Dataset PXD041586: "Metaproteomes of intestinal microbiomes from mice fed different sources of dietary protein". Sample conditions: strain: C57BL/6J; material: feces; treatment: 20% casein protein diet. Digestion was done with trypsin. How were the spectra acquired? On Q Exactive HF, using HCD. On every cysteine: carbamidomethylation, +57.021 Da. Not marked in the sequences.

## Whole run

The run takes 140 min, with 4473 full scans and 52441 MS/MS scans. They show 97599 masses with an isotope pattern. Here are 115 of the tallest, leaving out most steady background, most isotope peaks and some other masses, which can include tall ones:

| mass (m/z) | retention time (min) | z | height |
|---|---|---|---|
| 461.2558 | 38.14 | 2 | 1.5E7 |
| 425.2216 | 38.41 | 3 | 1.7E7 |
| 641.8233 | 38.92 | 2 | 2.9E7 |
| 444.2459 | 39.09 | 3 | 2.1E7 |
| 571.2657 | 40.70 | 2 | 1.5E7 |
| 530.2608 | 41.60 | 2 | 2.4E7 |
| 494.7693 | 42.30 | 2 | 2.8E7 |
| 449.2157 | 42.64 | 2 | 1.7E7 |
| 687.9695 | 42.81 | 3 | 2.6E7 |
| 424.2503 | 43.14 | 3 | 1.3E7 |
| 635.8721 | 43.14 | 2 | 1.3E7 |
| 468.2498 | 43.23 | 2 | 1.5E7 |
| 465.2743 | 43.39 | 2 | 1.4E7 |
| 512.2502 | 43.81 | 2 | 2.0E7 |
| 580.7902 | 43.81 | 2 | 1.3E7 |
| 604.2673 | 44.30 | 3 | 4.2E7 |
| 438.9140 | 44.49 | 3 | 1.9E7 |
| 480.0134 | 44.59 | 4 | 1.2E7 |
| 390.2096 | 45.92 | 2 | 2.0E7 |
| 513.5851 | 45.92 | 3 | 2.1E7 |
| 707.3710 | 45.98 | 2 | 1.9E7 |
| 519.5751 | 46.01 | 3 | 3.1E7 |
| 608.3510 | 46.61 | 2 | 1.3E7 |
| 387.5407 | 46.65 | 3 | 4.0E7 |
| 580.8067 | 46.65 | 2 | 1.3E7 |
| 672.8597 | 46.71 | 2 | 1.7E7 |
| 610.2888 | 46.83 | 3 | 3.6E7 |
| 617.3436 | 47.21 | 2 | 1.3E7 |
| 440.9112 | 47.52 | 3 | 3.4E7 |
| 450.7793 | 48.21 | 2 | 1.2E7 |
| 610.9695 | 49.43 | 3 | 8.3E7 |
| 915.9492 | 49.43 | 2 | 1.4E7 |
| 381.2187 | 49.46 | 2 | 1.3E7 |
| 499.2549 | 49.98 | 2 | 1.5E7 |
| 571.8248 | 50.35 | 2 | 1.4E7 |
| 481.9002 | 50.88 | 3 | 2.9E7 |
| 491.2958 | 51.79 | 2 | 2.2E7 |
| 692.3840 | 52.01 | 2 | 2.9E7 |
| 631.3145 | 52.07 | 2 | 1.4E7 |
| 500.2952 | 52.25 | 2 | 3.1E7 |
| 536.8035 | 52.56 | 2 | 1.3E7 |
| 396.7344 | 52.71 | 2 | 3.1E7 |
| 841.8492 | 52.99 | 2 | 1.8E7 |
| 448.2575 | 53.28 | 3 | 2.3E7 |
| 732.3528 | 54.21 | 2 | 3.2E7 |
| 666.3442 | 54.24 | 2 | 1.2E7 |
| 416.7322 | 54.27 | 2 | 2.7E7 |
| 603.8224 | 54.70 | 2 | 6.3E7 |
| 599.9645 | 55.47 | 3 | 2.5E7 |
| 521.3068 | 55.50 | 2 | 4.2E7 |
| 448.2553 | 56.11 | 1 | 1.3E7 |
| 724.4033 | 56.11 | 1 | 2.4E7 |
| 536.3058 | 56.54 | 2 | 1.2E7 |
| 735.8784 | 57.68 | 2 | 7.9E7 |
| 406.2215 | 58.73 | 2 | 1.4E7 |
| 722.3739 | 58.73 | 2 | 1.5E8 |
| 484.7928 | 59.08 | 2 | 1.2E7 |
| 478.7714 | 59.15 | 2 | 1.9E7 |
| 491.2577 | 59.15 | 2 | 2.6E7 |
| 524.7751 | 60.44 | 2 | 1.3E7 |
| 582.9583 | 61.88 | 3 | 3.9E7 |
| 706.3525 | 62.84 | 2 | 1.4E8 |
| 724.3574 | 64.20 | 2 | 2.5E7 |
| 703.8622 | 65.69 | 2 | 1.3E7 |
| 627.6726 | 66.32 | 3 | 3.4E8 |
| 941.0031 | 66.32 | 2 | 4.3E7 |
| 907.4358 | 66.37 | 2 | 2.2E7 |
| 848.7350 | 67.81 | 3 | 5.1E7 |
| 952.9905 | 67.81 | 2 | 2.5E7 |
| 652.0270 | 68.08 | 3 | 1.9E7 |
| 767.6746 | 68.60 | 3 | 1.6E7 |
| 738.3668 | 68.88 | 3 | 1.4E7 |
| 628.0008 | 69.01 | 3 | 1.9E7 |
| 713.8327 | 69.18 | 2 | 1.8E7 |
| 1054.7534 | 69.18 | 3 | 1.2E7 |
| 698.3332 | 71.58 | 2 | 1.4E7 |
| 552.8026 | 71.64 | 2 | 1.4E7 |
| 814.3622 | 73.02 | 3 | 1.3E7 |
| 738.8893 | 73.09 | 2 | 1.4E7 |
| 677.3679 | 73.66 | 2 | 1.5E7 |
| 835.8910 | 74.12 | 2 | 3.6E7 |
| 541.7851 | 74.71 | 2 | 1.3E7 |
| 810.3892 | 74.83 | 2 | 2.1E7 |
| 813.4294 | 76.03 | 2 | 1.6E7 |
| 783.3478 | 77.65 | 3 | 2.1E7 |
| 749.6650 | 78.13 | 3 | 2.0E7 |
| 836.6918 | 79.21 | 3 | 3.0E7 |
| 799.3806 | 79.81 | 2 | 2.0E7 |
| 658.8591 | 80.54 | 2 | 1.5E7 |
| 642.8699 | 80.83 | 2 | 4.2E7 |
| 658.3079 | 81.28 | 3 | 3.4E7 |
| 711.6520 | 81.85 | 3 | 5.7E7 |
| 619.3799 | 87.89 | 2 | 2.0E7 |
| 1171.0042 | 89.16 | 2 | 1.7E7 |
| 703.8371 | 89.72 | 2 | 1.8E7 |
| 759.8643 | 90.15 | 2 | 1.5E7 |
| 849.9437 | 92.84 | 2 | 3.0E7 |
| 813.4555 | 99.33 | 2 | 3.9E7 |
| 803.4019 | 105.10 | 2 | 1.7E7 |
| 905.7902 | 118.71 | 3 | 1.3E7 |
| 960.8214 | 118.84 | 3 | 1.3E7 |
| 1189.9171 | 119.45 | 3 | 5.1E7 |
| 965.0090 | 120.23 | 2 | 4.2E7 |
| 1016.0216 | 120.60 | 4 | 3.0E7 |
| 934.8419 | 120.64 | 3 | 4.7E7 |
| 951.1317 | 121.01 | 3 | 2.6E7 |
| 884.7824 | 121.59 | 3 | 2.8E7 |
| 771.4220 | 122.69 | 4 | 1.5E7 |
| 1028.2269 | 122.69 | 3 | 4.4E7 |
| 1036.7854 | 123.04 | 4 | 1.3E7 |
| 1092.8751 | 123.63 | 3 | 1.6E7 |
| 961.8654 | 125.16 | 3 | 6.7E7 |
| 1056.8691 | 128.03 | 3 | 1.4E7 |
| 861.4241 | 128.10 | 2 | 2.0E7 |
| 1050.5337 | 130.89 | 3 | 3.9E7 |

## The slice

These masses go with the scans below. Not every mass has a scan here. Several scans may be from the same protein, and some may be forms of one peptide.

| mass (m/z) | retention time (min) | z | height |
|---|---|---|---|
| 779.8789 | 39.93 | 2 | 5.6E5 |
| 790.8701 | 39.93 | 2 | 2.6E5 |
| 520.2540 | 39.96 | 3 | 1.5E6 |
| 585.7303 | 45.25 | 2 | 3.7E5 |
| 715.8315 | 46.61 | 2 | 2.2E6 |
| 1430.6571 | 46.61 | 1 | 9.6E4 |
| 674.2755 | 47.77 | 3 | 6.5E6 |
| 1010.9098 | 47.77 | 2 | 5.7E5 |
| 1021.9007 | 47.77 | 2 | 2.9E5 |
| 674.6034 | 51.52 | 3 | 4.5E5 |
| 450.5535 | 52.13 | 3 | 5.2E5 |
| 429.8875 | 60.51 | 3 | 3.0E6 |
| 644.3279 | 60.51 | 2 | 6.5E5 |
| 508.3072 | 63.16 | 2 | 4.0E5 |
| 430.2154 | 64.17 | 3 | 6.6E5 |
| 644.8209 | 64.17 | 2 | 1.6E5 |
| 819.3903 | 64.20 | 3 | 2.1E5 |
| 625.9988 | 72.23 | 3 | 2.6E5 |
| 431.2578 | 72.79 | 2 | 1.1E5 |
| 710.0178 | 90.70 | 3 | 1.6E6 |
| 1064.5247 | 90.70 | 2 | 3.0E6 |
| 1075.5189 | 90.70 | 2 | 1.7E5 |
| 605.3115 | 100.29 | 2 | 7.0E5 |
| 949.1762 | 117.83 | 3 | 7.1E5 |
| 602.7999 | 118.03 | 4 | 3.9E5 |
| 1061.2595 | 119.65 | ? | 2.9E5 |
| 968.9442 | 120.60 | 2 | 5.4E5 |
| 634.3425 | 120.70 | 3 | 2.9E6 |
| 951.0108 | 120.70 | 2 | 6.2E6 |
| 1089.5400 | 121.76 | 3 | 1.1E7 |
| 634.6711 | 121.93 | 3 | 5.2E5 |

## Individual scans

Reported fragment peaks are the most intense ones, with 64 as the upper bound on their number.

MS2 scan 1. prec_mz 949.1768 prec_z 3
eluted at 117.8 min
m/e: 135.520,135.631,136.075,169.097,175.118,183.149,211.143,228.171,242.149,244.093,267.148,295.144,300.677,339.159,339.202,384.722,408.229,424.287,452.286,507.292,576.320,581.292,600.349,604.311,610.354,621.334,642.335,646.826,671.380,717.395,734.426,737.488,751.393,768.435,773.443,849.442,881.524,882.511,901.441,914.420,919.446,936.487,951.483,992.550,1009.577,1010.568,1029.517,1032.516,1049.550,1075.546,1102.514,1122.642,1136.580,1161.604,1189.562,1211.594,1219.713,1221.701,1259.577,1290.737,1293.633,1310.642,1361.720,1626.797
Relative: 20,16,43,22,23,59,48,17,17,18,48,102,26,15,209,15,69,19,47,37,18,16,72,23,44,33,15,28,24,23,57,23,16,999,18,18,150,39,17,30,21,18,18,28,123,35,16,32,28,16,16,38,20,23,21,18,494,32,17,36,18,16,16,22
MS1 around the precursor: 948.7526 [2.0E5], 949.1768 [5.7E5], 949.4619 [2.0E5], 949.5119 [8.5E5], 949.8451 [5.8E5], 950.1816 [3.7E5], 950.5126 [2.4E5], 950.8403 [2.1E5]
First choice: FFIVNIDSLSSSSSAAPIQIPAPASVAR (99%)
From: Dipeptidyl peptidase 4 (Dpp4, P28843, Mus musculus)
Labelled peaks:
mz,ion
768.44,y8
1219.71,y12
339.20,internal-PIQ
881.52,y9
1009.58,y10
295.14,b2
600.35,y6
408.23,b3
183.15,internal-PI-CO
734.43,b6
211.14,internal-PI
267.15,a2
452.29,internal-PIQI
610.35,y12(2+)
1122.64,y11
507.29,b4
1290.74,y13
621.33,b5
992.55,y10-NH3
1049.55,b9
300.68,y6(2+)
671.38,y7
1161.60,y24-NH3(2+)
175.12,y1
717.40,b6-NH3
604.31,b5-NH3
1626.80,b16
169.10,internal-AP
919.45,b8-NH3
1136.58,b10
936.49,b8
1293.63,b12-NH3
849.44,b7
242.15,internal-IQ
1310.64,b12
384.72,y8(2+)

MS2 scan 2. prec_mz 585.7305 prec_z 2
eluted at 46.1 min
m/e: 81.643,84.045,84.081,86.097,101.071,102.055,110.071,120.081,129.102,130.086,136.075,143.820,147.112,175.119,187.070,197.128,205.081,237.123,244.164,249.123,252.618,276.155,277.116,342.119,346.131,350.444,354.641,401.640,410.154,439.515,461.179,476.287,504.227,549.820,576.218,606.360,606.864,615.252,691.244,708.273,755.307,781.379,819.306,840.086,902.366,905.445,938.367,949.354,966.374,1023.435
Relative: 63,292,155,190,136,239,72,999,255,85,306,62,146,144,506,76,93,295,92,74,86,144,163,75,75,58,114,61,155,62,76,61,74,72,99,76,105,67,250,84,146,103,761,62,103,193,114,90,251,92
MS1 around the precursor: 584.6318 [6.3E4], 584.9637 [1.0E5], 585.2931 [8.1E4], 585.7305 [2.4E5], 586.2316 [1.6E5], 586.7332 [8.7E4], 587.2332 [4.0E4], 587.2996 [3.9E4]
First choice: M[+15.9949]GHYADQFEG (95%)
From: Pancreatic lipase-related protein 2 (Pnliprp2, P17892, Mus musculus)
Labelled peaks:
mz,ion
120.08,immonium F
819.31,b7
187.07,y2-H2O
136.08,immonium Y
84.05,immonium E-H2O
966.37,b8
691.24,b6
102.06,immonium E
277.12,internal-FE
410.15,b7(2+)
755.31,b7-CH4SO
101.07,immonium Q
576.22,b5
205.08,y2
1023.44,y9
949.35,b8-NH3
342.12,b3
346.13,b6(2+)
249.12,internal-FE-CO
110.07,immonium H
401.64,b7-NH3(2+)

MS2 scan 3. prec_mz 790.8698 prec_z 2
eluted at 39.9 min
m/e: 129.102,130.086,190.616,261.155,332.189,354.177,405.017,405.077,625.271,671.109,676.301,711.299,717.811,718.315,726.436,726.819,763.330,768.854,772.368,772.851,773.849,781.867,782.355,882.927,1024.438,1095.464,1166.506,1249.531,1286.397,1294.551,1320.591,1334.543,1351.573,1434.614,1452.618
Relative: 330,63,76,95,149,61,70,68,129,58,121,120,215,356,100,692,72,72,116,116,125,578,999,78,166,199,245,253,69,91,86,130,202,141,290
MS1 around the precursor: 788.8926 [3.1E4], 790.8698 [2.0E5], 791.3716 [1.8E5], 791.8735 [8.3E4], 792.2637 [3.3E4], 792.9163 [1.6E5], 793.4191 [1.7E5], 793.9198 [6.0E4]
First choice: KTGQAAGFSYTDANK + a sodium ion in place of a proton (+21.982 Da) (site open) (90%)
From: Cytochrome c, somatic (Cycs, P62897, Mus musculus)
Labelled peaks:
mz,ion
782.36,prec-NH3(2+)
726.82,y14(2+)
781.87,prec-H2O(2+)
718.32,y14-NH3(2+)
129.10,y1-H2O
1452.62,y14
1249.53,b12
1166.51,y11
717.81,b14(2+)
1351.57,y13
1095.46,y10
1024.44,y9
332.19,y3
1434.61,b14
1334.54,y13-NH3
625.27,b12(2+)
676.30,y13(2+)
261.16,y2
1294.55,y12
1320.59,b13
130.09,y1-NH3

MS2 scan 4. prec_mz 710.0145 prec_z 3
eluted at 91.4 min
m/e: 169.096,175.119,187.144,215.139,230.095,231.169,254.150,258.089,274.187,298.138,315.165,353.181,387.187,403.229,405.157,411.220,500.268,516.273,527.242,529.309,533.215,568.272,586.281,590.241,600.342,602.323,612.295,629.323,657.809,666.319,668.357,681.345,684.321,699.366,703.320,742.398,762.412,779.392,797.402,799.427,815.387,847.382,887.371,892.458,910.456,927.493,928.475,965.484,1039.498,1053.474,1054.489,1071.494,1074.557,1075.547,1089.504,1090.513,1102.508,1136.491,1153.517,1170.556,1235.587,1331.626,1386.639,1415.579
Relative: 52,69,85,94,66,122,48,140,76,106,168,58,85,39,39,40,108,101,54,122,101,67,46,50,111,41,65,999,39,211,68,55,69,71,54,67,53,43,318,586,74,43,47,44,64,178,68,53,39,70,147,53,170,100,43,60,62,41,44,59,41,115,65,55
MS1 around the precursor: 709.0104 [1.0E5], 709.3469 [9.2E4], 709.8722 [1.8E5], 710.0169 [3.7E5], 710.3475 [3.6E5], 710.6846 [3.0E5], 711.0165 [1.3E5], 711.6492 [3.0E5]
First choice: ITGLDPAEPCFQGLPEEVR (90%)
From: Pancreatic lipase-related protein 2 (Pnliprp2, P17892, Mus musculus)
Labelled peaks:
mz,ion
629.32,y5
799.43,y7
797.40,b8
666.32,y11(2+)
927.49,y8
1074.56,y9
315.17,y5(2+)
1054.49,b10
258.09,internal-PC
1331.63,y11
500.27,b5
298.14,internal-PAE
533.22,internal-PCFQ
215.14,b2
387.19,internal-TGLD
187.14,a2
274.19,y2
175.12,y1
668.36,b7
742.40,y6
230.10,internal-PC-CO
612.30,y5-NH3
1386.64,b13
910.46,y8-NH3
703.32,internal-PCFQGL
169.10,internal-PA
590.24,internal-PCFQG
254.15,b3-H2O
779.39,b8-H2O
657.81,y11-NH3(2+)
403.23,y3
405.16,internal-PCF

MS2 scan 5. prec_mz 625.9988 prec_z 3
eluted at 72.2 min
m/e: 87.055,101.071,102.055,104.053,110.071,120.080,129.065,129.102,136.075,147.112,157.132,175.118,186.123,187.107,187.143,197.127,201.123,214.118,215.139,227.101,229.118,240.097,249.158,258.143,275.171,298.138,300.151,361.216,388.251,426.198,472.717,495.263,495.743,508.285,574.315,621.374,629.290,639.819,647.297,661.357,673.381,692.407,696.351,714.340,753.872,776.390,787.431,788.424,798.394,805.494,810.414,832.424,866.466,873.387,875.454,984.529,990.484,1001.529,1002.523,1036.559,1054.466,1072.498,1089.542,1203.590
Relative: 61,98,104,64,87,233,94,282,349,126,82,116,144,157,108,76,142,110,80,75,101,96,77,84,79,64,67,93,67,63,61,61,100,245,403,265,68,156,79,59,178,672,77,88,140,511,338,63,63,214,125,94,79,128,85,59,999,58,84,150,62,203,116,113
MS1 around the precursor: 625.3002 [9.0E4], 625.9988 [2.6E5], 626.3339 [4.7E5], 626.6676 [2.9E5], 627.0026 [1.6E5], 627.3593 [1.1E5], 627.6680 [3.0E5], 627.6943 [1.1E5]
First choice: YIRDIDVDVNVGEIQK (99%)
From: Pancreatic lipase-related protein 2 (Pnliprp2, P17892, Mus musculus)
Labelled peaks:
mz,ion
990.48,b8
776.39,b6
574.32,y5
136.08,immonium Y
787.43,y7
129.10,y1-H2O
673.38,y6
147.11,y1
1089.54,b9
1203.59,b10
102.06,immonium E
495.74,b8(2+)
101.07,immonium Q
875.45,b7
258.14,y2-NH3
275.17,y2
249.16,a2
388.25,y3
300.15,internal-GEI
87.06,immonium N
661.36,b5
1001.53,y9

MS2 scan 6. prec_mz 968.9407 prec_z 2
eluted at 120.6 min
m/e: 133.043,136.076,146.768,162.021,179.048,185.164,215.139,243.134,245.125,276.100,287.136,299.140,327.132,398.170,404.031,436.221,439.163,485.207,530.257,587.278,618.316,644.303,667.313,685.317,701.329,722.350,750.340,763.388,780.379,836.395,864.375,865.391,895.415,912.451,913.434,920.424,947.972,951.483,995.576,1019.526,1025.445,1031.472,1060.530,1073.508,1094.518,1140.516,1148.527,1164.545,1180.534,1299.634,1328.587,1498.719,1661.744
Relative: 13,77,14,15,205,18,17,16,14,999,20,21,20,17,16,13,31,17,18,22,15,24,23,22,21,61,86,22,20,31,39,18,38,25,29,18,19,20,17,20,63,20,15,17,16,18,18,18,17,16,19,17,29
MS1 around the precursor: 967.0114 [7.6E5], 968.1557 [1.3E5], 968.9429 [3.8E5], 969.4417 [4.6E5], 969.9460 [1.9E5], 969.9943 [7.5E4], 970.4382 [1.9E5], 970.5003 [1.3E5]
First choice: YYASSILNPDGFLGYPC (99%)
From: Pancreatic lipase-related protein 2 (Pnliprp2, P17892, Mus musculus)
Labelled peaks:
mz,ion
276.10,y2
179.05,y1
136.08,immonium Y
1025.45,y9
895.42,b8-NH3
439.16,y3
912.45,b8
667.31,b6-H2O
685.32,b6
587.28,internal-PDGFLG
299.14,a2
327.13,b2
530.26,internal-PDGFL
1498.72,b14
398.17,b3
133.04,immonium C(cam)

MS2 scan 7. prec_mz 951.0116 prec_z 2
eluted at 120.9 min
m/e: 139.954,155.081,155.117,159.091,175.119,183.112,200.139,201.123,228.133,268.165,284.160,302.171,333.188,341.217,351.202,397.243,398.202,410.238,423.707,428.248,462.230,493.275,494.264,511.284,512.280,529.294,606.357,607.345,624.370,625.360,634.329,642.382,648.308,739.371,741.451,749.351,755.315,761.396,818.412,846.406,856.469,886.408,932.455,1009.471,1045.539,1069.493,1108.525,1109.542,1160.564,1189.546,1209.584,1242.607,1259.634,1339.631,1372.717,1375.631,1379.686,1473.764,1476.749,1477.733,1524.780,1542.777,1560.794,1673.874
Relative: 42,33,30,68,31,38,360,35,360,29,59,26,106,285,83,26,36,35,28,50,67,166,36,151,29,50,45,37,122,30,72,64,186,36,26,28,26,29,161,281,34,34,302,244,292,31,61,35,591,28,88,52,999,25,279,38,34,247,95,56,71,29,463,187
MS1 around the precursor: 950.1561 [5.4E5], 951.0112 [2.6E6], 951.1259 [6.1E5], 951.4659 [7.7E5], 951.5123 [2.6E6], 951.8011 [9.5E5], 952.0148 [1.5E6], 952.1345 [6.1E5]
First choice: NILSTIVDINGIWEGTR (99%)
From: Pancreatic lipase-related protein 2 (Pnliprp2, P17892, Mus musculus)
Labelled peaks:
mz,ion
1259.63,y11
1160.56,y10
1560.79,y14
228.13,b2
200.14,a2
932.46,y8
1045.54,y9
341.22,b3
1372.72,y12
1473.76,y13
1673.87,y15
648.31,y5
818.41,y7
511.28,b5-H2O
624.37,b6-H2O
333.19,y3
159.09,immonium W
462.23,y4
642.38,b6
284.16,internal-LST-H2O
1242.61,y11-NH3
529.29,b5
428.25,b4
183.11,internal-LS-H2O
201.12,internal-LS
410.24,b4-H2O
856.47,b8
175.12,y1
761.40,y6
1542.78,y14-H2O
302.17,internal-LST
741.45,b7

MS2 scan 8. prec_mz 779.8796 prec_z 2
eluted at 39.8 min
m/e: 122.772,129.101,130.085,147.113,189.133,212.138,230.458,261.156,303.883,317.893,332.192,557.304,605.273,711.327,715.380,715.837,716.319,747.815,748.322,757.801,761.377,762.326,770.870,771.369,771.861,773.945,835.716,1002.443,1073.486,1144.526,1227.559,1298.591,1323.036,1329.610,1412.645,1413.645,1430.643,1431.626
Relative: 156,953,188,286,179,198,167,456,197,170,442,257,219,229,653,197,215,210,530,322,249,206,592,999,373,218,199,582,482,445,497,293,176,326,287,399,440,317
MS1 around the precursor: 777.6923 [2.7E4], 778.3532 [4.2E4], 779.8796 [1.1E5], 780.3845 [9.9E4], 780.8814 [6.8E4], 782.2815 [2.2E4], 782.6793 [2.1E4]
Compared with scan 3, this peptide measures about 21.98 Da lighter. Recurring here: scan 3's y2 and y3. Moved by the same mass: that scan's b12 to 1227.56, b13 to 1298.59, b14 to 1412.65, y9 to 1002.44, y10 to 1073.49.
First choice: KTGQAAGFSYTDANK (99%)
From: Cytochrome c, somatic (Cycs, P62897, Mus musculus)
Labelled peaks:
mz,ion
771.37,prec-NH3(2+)
129.10,y1-H2O
770.87,prec-H2O(2+)
1002.44,y9
1227.56,b12
1073.49,y10
261.16,y2
1144.53,y11
332.19,y3
1430.64,y14
1413.65,y14-NH3
1329.61,y13
1298.59,b13
1412.65,b14
147.11,y1
557.30,b6
711.33,y6
605.27,b12-H2O(2+)
212.14,b2-H2O
715.84,y14(2+)
130.09,y1-NH3

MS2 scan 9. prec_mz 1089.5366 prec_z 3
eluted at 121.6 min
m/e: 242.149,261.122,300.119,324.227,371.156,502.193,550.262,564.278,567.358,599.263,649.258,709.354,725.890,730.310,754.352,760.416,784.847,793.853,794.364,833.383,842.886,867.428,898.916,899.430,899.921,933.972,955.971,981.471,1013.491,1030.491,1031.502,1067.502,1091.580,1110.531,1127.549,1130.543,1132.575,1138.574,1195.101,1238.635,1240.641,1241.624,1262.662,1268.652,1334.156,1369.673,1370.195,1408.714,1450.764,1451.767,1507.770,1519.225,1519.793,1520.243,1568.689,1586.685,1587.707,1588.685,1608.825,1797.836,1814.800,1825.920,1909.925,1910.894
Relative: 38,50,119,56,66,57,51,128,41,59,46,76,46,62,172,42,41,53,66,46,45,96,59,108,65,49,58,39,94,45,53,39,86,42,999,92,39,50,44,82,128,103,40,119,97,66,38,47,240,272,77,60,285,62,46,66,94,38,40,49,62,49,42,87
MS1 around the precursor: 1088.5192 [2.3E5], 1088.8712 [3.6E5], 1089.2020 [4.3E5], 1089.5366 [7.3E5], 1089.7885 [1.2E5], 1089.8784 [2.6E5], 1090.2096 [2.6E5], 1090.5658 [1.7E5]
First choice: LDPSDAMFVDVIHTDSAPIIPYLGFGMSQK as its M+2 isotope (90%)
From: Pancreatic lipase-related protein 2 (Pnliprp2, P17892, Mus musculus)
Labelled peaks:
mz,ion
1127.55,y10
1451.77,y13 iso1
1450.76,y13
754.35,y7
1240.64,y11
564.28,y10(2+)
300.12,internal-DPS
867.43,y8
1013.49,y9-NH3
371.16,internal-PSDA
730.31,b7
1814.80,b17
898.92,b17-H2O(2+)
599.26,b6
502.19,internal-PSDAM
324.23,internal-PII
1031.50,y9 iso1
550.26,y5
261.12,internal-PY
649.26,internal-PSDAMF
725.89,y13(2+)
1030.49,y9
1110.53,y10-NH3
1608.83,y15
981.47,y18(2+)

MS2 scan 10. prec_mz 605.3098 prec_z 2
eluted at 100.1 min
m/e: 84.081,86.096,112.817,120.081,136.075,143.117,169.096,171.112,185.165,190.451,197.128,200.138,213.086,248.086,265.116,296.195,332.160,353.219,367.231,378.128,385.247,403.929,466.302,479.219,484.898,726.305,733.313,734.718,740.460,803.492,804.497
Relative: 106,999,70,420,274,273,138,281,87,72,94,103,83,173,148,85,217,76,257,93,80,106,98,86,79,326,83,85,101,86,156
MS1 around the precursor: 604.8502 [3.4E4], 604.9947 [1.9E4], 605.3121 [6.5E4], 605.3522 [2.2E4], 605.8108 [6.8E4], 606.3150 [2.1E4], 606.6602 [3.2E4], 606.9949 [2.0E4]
First choice: AVITVPAYFND (75%)
From: Heat shock-related 70 kDa protein 2 (Hspa2, P17156, Mus musculus) (or a close relative), if the peptide is right
Labelled peaks:
mz,ion
86.10,immonium L/I
120.08,immonium F
726.31,y6
171.11,b2
136.08,immonium Y
143.12,a2
367.23,b4-H2O
332.16,internal-PAY
248.09,y2
169.10,internal-PA
466.30,b5-H2O
197.13,internal-VP
378.13,y3-NH3
385.25,b4

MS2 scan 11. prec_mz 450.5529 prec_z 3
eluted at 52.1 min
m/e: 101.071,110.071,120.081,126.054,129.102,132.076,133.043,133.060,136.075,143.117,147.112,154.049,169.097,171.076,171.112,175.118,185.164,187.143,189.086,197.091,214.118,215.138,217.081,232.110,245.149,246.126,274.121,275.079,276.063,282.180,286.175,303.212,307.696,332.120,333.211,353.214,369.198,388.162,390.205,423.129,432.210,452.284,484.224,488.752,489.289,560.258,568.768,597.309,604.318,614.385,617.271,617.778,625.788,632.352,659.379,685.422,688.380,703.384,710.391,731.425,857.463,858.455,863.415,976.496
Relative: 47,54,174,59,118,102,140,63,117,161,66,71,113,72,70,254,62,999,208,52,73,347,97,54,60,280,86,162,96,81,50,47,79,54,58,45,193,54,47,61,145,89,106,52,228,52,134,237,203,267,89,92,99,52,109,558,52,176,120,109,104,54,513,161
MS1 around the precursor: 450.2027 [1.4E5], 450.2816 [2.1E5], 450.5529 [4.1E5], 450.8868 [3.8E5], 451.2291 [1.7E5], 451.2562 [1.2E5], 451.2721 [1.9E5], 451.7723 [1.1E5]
First choice: VNCICVDWKR (99%)
From: Pancreatic lipase-related protein 2 (Pnliprp2, P17892, Mus musculus) (or a close relative)
Labelled peaks:
mz,ion
863.42,y6
175.12,y1
489.29,y3
604.32,y4
703.38,y5
976.50,y7
432.21,y6(2+)
133.04,immonium C(cam)
568.77,y8(2+)
625.79,y9(2+)
617.78,y9-NH3(2+) iso1
617.27,y9-NH3(2+)
214.12,b2
245.15,y3(2+)
388.16,internal-NCI
560.26,y8-NH3(2+)
197.09,b2-NH3
488.75,y7(2+)
303.21,y2
Probable co-eluting peptide: SEDCFILDHGR (3+, m/z 450.20): b2 217.08, y3 369.20, y4 484.22, y5 597.31, y6 710.39, y7 857.46

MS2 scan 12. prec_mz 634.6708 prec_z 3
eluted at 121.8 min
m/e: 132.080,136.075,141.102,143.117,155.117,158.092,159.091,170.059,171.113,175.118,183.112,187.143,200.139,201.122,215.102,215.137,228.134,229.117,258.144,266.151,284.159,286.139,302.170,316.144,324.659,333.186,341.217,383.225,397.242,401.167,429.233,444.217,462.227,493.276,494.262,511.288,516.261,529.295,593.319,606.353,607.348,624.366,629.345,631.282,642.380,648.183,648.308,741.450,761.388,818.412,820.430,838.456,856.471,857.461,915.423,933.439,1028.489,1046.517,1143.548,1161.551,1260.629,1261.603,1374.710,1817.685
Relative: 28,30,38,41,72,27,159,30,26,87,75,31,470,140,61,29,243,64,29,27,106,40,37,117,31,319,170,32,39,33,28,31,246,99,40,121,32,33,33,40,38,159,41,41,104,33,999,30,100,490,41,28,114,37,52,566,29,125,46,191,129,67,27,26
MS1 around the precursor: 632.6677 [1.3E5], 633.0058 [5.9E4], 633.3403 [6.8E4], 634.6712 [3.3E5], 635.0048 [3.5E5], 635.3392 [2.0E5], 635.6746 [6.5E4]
Against scan 7, this peptide measures about 0.98 Da heavier. Shared peaks include that scan's b7, b8, y1, y3, y4, y5, y6 and y7. Shifted by that mass: scan 7's y8 to 933.44, y9 to 1046.52, y10 to 1161.55, y11 to 1260.63.
First choice: NILSTIVDIN[+0.9840]GIWEGTR (99%)
From: Pancreatic lipase-related protein 2 (Pnliprp2, P17892, Mus musculus)
Labelled peaks:
mz,ion
648.31,y5
933.44,y8
818.41,y7
200.14,a2
333.19,y3
462.23,y4
228.13,b2
1161.55,y10
341.22,b3
159.09,immonium W
624.37,b6-H2O
201.12,internal-LS
1260.63,y11
1046.52,y9
511.29,b5-H2O
316.14,y5-NH3(2+)
856.47,b8
284.16,internal-LST-H2O
642.38,b6
761.39,y6
175.12,y1
183.11,internal-LS-H2O
229.12,internal-DI
215.10,internal-VD
915.42,y8-H2O
1143.55,y10-H2O
631.28,y5-NH3
143.12,internal-GI-CO
286.14,internal-IN[+0.9840]G
302.17,internal-LST
401.17,internal-DIN[+0.9840]G
529.30,b5
324.66,y5(2+)
444.22,y4-H2O
187.14,internal-TI-CO
741.45,b7
215.14,internal-TI
429.23,internal-TIVD
838.46,b8-H2O
158.09,y1-NH3
171.11,internal-GI

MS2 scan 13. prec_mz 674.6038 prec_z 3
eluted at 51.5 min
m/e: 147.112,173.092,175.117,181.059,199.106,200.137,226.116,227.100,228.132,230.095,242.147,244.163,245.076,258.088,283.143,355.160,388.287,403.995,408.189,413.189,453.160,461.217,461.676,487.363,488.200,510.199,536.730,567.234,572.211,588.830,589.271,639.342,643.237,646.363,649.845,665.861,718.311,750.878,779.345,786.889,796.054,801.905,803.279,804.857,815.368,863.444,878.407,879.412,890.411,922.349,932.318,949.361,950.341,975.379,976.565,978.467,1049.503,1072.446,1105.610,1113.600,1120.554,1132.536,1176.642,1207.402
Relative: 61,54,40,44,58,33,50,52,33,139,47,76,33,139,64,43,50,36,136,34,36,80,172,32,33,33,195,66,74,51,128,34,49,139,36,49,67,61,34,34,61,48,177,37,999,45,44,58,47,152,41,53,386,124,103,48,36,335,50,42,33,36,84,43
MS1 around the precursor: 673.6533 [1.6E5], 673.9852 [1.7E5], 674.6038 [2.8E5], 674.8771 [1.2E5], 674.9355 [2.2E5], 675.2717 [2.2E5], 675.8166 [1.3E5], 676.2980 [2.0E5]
First choice: FQHN[+0.9840]DCFPCPEQGCPK (90%)
From: Pancreatic lipase-related protein 2 (Pnliprp2, P17892, Mus musculus)
Labelled peaks:
mz,ion
815.37,y7
950.34,b7
1072.45,y9
536.73,y9(2+)
803.28,b6
922.35,a7
230.10,internal-PC-CO
258.09,internal-PC
408.19,y7(2+)
589.27,y5
975.38,y8
461.22,y4
244.16,y2
572.21,internal-PEQGC
718.31,y6
147.11,y1
199.11,internal-PE-CO
227.10,internal-PE
643.24,b5
355.16,internal-PEQ
1207.40,b9
932.32,b7-H2O
413.19,b3
510.20,b4-H2O
488.20,y8(2+)

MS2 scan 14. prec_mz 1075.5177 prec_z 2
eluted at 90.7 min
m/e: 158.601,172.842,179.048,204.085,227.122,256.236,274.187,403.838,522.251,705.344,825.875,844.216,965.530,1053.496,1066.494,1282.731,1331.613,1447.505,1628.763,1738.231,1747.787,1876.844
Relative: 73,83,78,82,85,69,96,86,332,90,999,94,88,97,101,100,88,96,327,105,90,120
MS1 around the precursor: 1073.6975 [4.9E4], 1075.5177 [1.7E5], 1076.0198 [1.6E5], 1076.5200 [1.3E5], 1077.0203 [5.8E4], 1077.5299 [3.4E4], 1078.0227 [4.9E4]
First choice: ITGLDPAEPCFQGLPEEVR, carrying a sodium ion in place of a proton (+21.982 Da) at an undetermined site (40%)
From: Pancreatic lipase-related protein 2 (Pnliprp2, P17892, Mus musculus), if the peptide is right
Labelled peaks:
mz,ion
522.25,b5
1628.76,y14
1876.84,b17
1066.49,prec-H2O(2+)
274.19,y2
1747.79,b16

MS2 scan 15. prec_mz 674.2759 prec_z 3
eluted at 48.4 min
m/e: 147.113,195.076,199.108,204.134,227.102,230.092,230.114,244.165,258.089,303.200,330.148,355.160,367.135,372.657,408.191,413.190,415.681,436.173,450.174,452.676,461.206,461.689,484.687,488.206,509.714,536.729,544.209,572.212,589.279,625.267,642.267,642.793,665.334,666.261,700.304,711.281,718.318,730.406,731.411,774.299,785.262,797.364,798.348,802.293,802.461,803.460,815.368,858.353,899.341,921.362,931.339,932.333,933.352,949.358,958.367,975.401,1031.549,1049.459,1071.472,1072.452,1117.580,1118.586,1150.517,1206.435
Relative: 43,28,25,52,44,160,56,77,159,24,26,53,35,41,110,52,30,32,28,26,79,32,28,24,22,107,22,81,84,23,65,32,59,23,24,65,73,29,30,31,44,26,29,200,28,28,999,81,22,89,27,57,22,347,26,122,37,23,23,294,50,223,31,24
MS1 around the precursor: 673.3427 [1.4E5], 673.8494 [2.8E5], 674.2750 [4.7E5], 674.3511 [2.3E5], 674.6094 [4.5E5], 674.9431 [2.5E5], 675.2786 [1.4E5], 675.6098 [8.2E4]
Relative to scan 13, the neutral mass is about 0.98 Da lighter. Shared peaks include scan 13's y5, y6, y7, y7(2+), y8, y8(2+), y9 and y9(2+). Moved by the same mass: that scan's b5 to 642.27, b6 to 802.29, b7 to 949.36, b9 to 1206.44.
First choice: FQHNDCFPCPEQGCPK (99%)
From: Pancreatic lipase-related protein 2 (Pnliprp2, P17892, Mus musculus)
Labelled peaks:
mz,ion
815.37,y7
949.36,b7
1072.45,y9
802.29,b6
258.09,internal-PC
975.40,y8
408.19,y7(2+)
536.73,y9(2+)
921.36,a7
589.28,y5
572.21,internal-PEQGC
244.17,y2
718.32,y6
642.27,b5
932.33,b7-NH3
355.16,internal-PEQ
413.19,b3
227.10,internal-PE
785.26,b6-NH3
147.11,y1
367.14,internal-HND
774.30,a6
798.35,y7-NH3
931.34,b7-H2O
797.36,y7-H2O
958.37,y8-NH3
199.11,internal-PE-CO
1206.44,b9
488.21,y8(2+)
700.30,y6-H2O

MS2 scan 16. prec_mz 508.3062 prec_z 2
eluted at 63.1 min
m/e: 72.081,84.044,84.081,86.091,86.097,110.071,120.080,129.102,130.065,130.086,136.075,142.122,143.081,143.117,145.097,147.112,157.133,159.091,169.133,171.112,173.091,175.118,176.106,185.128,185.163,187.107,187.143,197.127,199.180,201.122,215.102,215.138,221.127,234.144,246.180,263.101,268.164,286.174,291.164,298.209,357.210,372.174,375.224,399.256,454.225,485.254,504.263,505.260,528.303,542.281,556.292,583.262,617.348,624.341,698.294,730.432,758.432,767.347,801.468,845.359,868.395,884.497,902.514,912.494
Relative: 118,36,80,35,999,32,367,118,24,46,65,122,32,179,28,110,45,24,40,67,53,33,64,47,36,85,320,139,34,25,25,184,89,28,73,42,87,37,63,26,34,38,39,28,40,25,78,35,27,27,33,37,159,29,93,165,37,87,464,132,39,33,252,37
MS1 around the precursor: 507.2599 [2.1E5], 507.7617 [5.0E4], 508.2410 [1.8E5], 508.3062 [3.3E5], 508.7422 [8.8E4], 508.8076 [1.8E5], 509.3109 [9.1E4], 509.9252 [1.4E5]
First choice: TLAIELLDK (85%)
From: Mitogen-activated protein kinase kinase kinase kinase 3 isoform X1 (map4k3b, A0A8M3AJU9, Danio rerio)
Labelled peaks:
mz,ion
86.10,immonium L/I
801.47,y7
187.14,a2
215.14,b2
730.43,y6
617.35,y5
197.13,b2-H2O
129.10,y1-H2O
147.11,y1
268.16,b3-H2O
84.08,immonium K-NH3
185.13,internal-LA
130.09,y1-NH3
157.13,internal-LA-CO
375.22,y3
286.17,b3
84.04,immonium E-H2O
357.21,y3-H2O
399.26,b4
528.30,b5
298.21,internal-LAI

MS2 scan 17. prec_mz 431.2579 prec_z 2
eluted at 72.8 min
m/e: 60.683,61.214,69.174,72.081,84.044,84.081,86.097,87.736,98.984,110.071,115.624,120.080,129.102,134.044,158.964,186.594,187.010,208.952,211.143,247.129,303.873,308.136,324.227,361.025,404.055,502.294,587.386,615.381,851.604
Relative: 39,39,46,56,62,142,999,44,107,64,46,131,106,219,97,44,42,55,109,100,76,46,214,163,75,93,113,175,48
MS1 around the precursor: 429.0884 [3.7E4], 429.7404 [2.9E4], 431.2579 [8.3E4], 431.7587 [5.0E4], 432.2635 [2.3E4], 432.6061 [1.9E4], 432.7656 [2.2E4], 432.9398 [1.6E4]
First choice: KYPLLLD (85%)
From: Dipeptidyl peptidase 4 (Dpp4, P28843, Mus musculus) (or a close relative)
Labelled peaks:
mz,ion
86.10,immonium L/I
134.04,y1
324.23,internal-PLL
615.38,b5
84.08,immonium K-NH3
211.14,internal-PL
247.13,y2
502.29,b4

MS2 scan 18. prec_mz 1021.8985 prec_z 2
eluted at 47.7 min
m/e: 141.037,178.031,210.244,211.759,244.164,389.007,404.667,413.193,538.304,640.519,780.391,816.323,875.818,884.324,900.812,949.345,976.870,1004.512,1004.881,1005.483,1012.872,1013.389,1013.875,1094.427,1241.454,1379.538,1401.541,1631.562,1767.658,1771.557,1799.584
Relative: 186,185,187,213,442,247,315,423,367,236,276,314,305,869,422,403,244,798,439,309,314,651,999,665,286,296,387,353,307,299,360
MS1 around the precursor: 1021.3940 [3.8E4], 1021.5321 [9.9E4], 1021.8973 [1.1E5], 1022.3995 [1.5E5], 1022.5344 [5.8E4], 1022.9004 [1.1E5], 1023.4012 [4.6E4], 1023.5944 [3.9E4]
First choice: FQHNDCFPCPEQGCPK with a sodium ion in place of a proton (+21.982 Da) (unlocalised) (40%)
From: Pancreatic lipase-related protein 2 (Pnliprp2, P17892, Mus musculus), if the peptide is right
Labelled peaks:
mz,ion
884.32,y14(2+)
1094.43,y9
1013.39,prec-NH3(2+)
244.16,y2
413.19,b3
949.35,b7
1401.54,y11
1767.66,y14
875.82,y14-NH3(2+)

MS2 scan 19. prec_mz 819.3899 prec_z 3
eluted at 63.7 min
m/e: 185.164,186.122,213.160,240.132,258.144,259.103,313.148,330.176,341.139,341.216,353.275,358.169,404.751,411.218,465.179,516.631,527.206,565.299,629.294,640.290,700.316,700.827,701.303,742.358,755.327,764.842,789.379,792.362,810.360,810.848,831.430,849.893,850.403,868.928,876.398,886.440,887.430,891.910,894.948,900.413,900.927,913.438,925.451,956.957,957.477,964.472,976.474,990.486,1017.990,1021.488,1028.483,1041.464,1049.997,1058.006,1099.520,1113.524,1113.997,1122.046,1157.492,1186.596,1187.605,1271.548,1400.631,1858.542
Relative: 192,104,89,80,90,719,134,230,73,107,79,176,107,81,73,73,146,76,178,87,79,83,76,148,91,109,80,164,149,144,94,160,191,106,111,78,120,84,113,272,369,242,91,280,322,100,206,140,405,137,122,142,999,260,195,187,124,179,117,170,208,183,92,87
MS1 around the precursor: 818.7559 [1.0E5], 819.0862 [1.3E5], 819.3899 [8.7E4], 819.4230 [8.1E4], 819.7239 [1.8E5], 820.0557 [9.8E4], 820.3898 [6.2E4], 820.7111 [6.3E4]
First choice: unidentified

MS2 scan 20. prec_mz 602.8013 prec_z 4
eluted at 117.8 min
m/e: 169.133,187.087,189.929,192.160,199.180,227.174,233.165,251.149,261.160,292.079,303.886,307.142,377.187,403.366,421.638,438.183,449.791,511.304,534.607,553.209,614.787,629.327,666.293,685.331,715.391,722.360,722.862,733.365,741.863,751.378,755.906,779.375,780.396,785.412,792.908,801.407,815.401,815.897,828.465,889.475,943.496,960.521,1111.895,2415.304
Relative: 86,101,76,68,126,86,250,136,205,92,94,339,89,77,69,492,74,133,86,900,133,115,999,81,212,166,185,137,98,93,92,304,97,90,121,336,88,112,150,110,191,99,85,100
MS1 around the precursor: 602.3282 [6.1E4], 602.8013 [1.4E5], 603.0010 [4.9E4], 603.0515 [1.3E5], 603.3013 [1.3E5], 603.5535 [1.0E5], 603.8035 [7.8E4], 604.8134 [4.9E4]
First choice: FIIHGFIDKGEEGWLLDMCK (99%)
From: Pancreatic lipase-related protein 2 (Pnliprp2, P17892, Mus musculus)
Labelled peaks:
mz,ion
666.29,y5
553.21,y4
438.18,y3
307.14,y2
779.38,y6
233.17,a2
715.39,b6
261.16,b2
943.50,b8
722.86,b13(2+) iso1
722.36,b13(2+)
828.47,b7
251.15,internal-IH
511.30,b4
199.18,internal-II-CO
629.33,b11(2+)
815.90,b14(2+) iso1
292.08,internal-MC
815.40,b14(2+)
227.17,internal-II
685.33,b12-NH3(2+)

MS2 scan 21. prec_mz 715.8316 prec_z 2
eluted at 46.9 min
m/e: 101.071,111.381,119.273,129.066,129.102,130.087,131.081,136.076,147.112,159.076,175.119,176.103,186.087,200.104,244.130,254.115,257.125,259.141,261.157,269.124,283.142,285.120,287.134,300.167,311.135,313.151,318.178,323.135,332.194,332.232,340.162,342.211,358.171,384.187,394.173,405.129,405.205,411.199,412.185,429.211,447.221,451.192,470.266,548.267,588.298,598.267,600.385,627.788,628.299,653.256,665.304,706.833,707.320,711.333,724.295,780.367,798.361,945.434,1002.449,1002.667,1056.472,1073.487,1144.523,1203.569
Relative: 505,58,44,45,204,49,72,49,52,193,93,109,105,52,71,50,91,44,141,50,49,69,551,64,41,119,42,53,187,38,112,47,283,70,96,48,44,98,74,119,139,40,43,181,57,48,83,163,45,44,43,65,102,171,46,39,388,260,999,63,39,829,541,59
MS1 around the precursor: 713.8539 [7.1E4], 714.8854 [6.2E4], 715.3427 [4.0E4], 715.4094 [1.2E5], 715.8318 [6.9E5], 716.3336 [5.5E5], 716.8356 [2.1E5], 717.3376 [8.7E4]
Compared with scan 8, this peptide measures about 128.10 Da lighter. Shared peaks include scan 8's y1, y2, y3, y6, y9, y10 and y11. Shifted by that mass: scan 8's b6 to 429.21 (b5 here).
First choice: TGQAAGFSYTDANK (99%)
From: Cytochrome c, somatic (Cycs, P62897, Mus musculus)
Labelled peaks:
mz,ion
1002.45,y9
1073.49,y10
287.13,b3
1144.52,y11
101.07,immonium Q
798.36,y7
358.17,b4
945.43,y8
129.10,y1-H2O
159.08,b2
332.19,y3
548.27,y5
711.33,y6
627.79,y12-H2O(2+)
261.16,y2
447.22,y4
429.21,b5
340.16,b4-H2O
186.09,internal-GQ
707.32,prec-NH3(2+)
411.20,b5-H2O
257.13,internal-GQA
412.19,b5-NH3
131.08,a2
244.13,y2-NH3
706.83,prec-H2O(2+)
147.11,y1
200.10,internal-QA
269.12,b3-H2O
136.08,immonium Y
130.09,y1-NH3
129.07,internal-AG
259.14,a3
665.30,y13(2+)
1056.47,y10-NH3

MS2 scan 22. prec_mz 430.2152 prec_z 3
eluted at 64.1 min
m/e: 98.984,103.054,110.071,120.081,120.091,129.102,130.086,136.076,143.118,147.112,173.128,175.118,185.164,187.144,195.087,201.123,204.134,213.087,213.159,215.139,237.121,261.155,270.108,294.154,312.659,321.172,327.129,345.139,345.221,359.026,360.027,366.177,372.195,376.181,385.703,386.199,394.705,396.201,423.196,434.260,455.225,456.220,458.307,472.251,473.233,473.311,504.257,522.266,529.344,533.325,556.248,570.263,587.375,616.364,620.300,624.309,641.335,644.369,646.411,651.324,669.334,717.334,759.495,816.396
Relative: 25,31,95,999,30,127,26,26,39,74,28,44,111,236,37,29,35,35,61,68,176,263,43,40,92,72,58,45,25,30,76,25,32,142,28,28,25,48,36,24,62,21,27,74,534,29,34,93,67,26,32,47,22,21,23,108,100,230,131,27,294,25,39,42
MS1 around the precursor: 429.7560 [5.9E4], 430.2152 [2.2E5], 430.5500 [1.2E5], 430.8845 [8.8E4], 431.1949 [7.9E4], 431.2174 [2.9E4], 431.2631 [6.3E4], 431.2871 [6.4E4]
First choice: VGHLDFFPN[+0.9840]GGK (99%)
From: Pancreatic lipase-related protein 2 (Pnliprp2, P17892, Mus musculus)
Labelled peaks:
mz,ion
120.08,immonium F
473.23,y5
669.33,b6
261.16,y3
237.12,y5(2+)
376.18,y4
129.10,a2
641.34,a6
110.07,immonium H
522.27,b5
147.11,y1
327.13,internal-PN[+0.9840]GG
270.11,internal-PN[+0.9840]G
816.40,b7
294.15,b3
195.09,internal-GH
423.20,internal-GHLD
213.09,internal-PN[+0.9840]
204.13,y2
504.26,b5-H2O
651.32,b6-H2O
130.09,y1-NH3
366.18,internal-HLD
620.30,y6

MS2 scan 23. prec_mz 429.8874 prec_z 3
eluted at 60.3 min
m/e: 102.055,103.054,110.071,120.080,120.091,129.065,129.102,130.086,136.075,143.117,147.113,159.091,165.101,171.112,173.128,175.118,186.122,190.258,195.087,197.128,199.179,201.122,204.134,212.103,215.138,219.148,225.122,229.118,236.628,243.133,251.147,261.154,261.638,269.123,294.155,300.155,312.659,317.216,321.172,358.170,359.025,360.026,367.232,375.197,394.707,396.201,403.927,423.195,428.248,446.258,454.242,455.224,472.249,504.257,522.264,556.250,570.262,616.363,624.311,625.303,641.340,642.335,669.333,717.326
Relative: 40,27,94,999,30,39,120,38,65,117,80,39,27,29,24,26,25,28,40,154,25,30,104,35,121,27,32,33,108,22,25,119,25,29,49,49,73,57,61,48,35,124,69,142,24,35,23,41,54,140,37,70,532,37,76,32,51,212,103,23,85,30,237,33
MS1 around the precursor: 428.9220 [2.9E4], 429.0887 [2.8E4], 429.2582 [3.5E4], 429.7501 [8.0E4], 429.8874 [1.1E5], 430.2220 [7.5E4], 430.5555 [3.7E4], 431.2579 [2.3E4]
Compared with scan 22, the neutral mass is about 0.98 Da lighter. The peaks in common include scan 22's b3, b5, b6, y1, y2 and y3. Moved by the same mass, divided by the ion's charge: that scan's y4 to 375.20, y5 to 472.25, y5(2+) to 236.63.
First choice: VGHLDFFPNGGK (99%)
From: Pancreatic lipase-related protein 2 (Pnliprp2, P17892, Mus musculus)
Labelled peaks:
mz,ion
120.08,immonium F
472.25,y5
669.33,b6
375.20,y4
129.10,a2
261.15,y3
236.63,y5(2+)
204.13,y2
110.07,immonium H
641.34,a6
147.11,y1
522.26,b5
455.22,y5-NH3
294.16,b3
358.17,y4-NH3
423.20,internal-GHLD
195.09,internal-GH
130.09,y1-NH3
504.26,b5-H2O
212.10,internal-PN
229.12,internal-LD
201.12,internal-LD-CO
269.12,internal-PNG
186.12,y2-H2O
251.15,internal-HL
261.64,b5(2+)

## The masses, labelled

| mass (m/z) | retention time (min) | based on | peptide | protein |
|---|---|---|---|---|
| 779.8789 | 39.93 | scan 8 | KTGQAAGFSYTDANK | Cycs |
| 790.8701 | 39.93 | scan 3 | KTGQAAGFSYTDANK with a sodium ion in place of a proton (+21.982 Da); the site is not settled | Cycs |
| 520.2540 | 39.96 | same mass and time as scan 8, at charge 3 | KTGQAAGFSYTDANK | Cycs |
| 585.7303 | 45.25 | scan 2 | M[+15.9949]GHYADQFEG | Pnliprp2 |
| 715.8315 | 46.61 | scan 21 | TGQAAGFSYTDANK | Cycs |
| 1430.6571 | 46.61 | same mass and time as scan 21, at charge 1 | TGQAAGFSYTDANK | Cycs |
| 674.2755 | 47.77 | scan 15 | FQHNDCFPCPEQGCPK | Pnliprp2 |
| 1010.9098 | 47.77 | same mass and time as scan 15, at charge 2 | FQHNDCFPCPEQGCPK | Pnliprp2 |
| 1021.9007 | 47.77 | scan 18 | FQHNDCFPCPEQGCPK with a sodium ion in place of a proton (+21.982 Da); the site is not settled (only a guess) | Pnliprp2, if the peptide is right |
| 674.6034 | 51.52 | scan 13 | FQHN[+0.9840]DCFPCPEQGCPK | Pnliprp2 |
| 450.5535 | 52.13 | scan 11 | VNCICVDWKR | Pnliprp2 (or a close relative) |
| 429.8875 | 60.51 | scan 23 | VGHLDFFPNGGK | Pnliprp2 |
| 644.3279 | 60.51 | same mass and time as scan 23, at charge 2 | VGHLDFFPNGGK | Pnliprp2 |
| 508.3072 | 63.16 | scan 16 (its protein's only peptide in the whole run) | TLAIELLDK | map4k3b (rests on one peptide) |
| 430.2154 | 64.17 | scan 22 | VGHLDFFPN[+0.9840]GGK | Pnliprp2 |
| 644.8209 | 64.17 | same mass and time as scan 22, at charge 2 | VGHLDFFPN[+0.9840]GGK | Pnliprp2 |
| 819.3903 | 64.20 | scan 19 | unlabelled | - |
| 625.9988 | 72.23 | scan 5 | YIRDIDVDVNVGEIQK | Pnliprp2 |
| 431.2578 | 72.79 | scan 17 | KYPLLLD | Dpp4 (or a close relative) |
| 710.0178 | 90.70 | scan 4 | ITGLDPAEPCFQGLPEEVR | Pnliprp2 |
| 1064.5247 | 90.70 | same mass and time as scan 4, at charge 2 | ITGLDPAEPCFQGLPEEVR | Pnliprp2 |
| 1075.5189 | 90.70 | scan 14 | ITGLDPAEPCFQGLPEEVR plus a sodium ion in place of a proton (+21.982 Da), site not determined (only a guess) | Pnliprp2, if the peptide is right |
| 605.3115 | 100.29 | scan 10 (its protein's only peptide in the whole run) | AVITVPAYFND (uncertain) | Hspa2 (or a close relative), if the peptide is right (rests on one peptide) |
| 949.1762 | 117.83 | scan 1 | FFIVNIDSLSSSSSAAPIQIPAPASVAR | Dpp4 |
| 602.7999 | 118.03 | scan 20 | FIIHGFIDKGEEGWLLDMCK | Pnliprp2 |
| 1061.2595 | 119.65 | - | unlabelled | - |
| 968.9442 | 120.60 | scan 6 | YYASSILNPDGFLGYPC | Pnliprp2 |
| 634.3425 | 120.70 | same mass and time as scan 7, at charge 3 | NILSTIVDINGIWEGTR | Pnliprp2 |
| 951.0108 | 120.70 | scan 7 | NILSTIVDINGIWEGTR | Pnliprp2 |
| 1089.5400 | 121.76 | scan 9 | LDPSDAMFVDVIHTDSAPIIPYLGFGMSQK as its M+2 isotope | Pnliprp2 |
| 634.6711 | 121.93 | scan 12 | NILSTIVDIN[+0.9840]GIWEGTR | Pnliprp2 |

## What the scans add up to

- Scans 1 and 17: 2 peptides of Dipeptidyl peptidase 4 (Dpp4, P28843, Mus musculus). These scans cover residues 262-289 and 533-539 of its 760 residues. 1 of the peptides could also come from a close relative.
- Scans 2, 4, 5, 6, 7, 9, 11, 12, 13, 15, 20, 22 and 23: 10 peptides of Pancreatic lipase-related protein 2 (Pnliprp2, P17892, Mus musculus). These scans cover residues 104-123, 131-140, 204-264, 272-288, 301-317, 323-348 and 415-430 of its 482 residues. 1 of the peptides could also come from a close relative. Scans 14 and 18 may belong here too.
- Scans 3, 8 and 21: 2 peptides of Cytochrome c, somatic (Cycs, P62897, Mus musculus). These scans cover residues 40-54 of its 105 residues.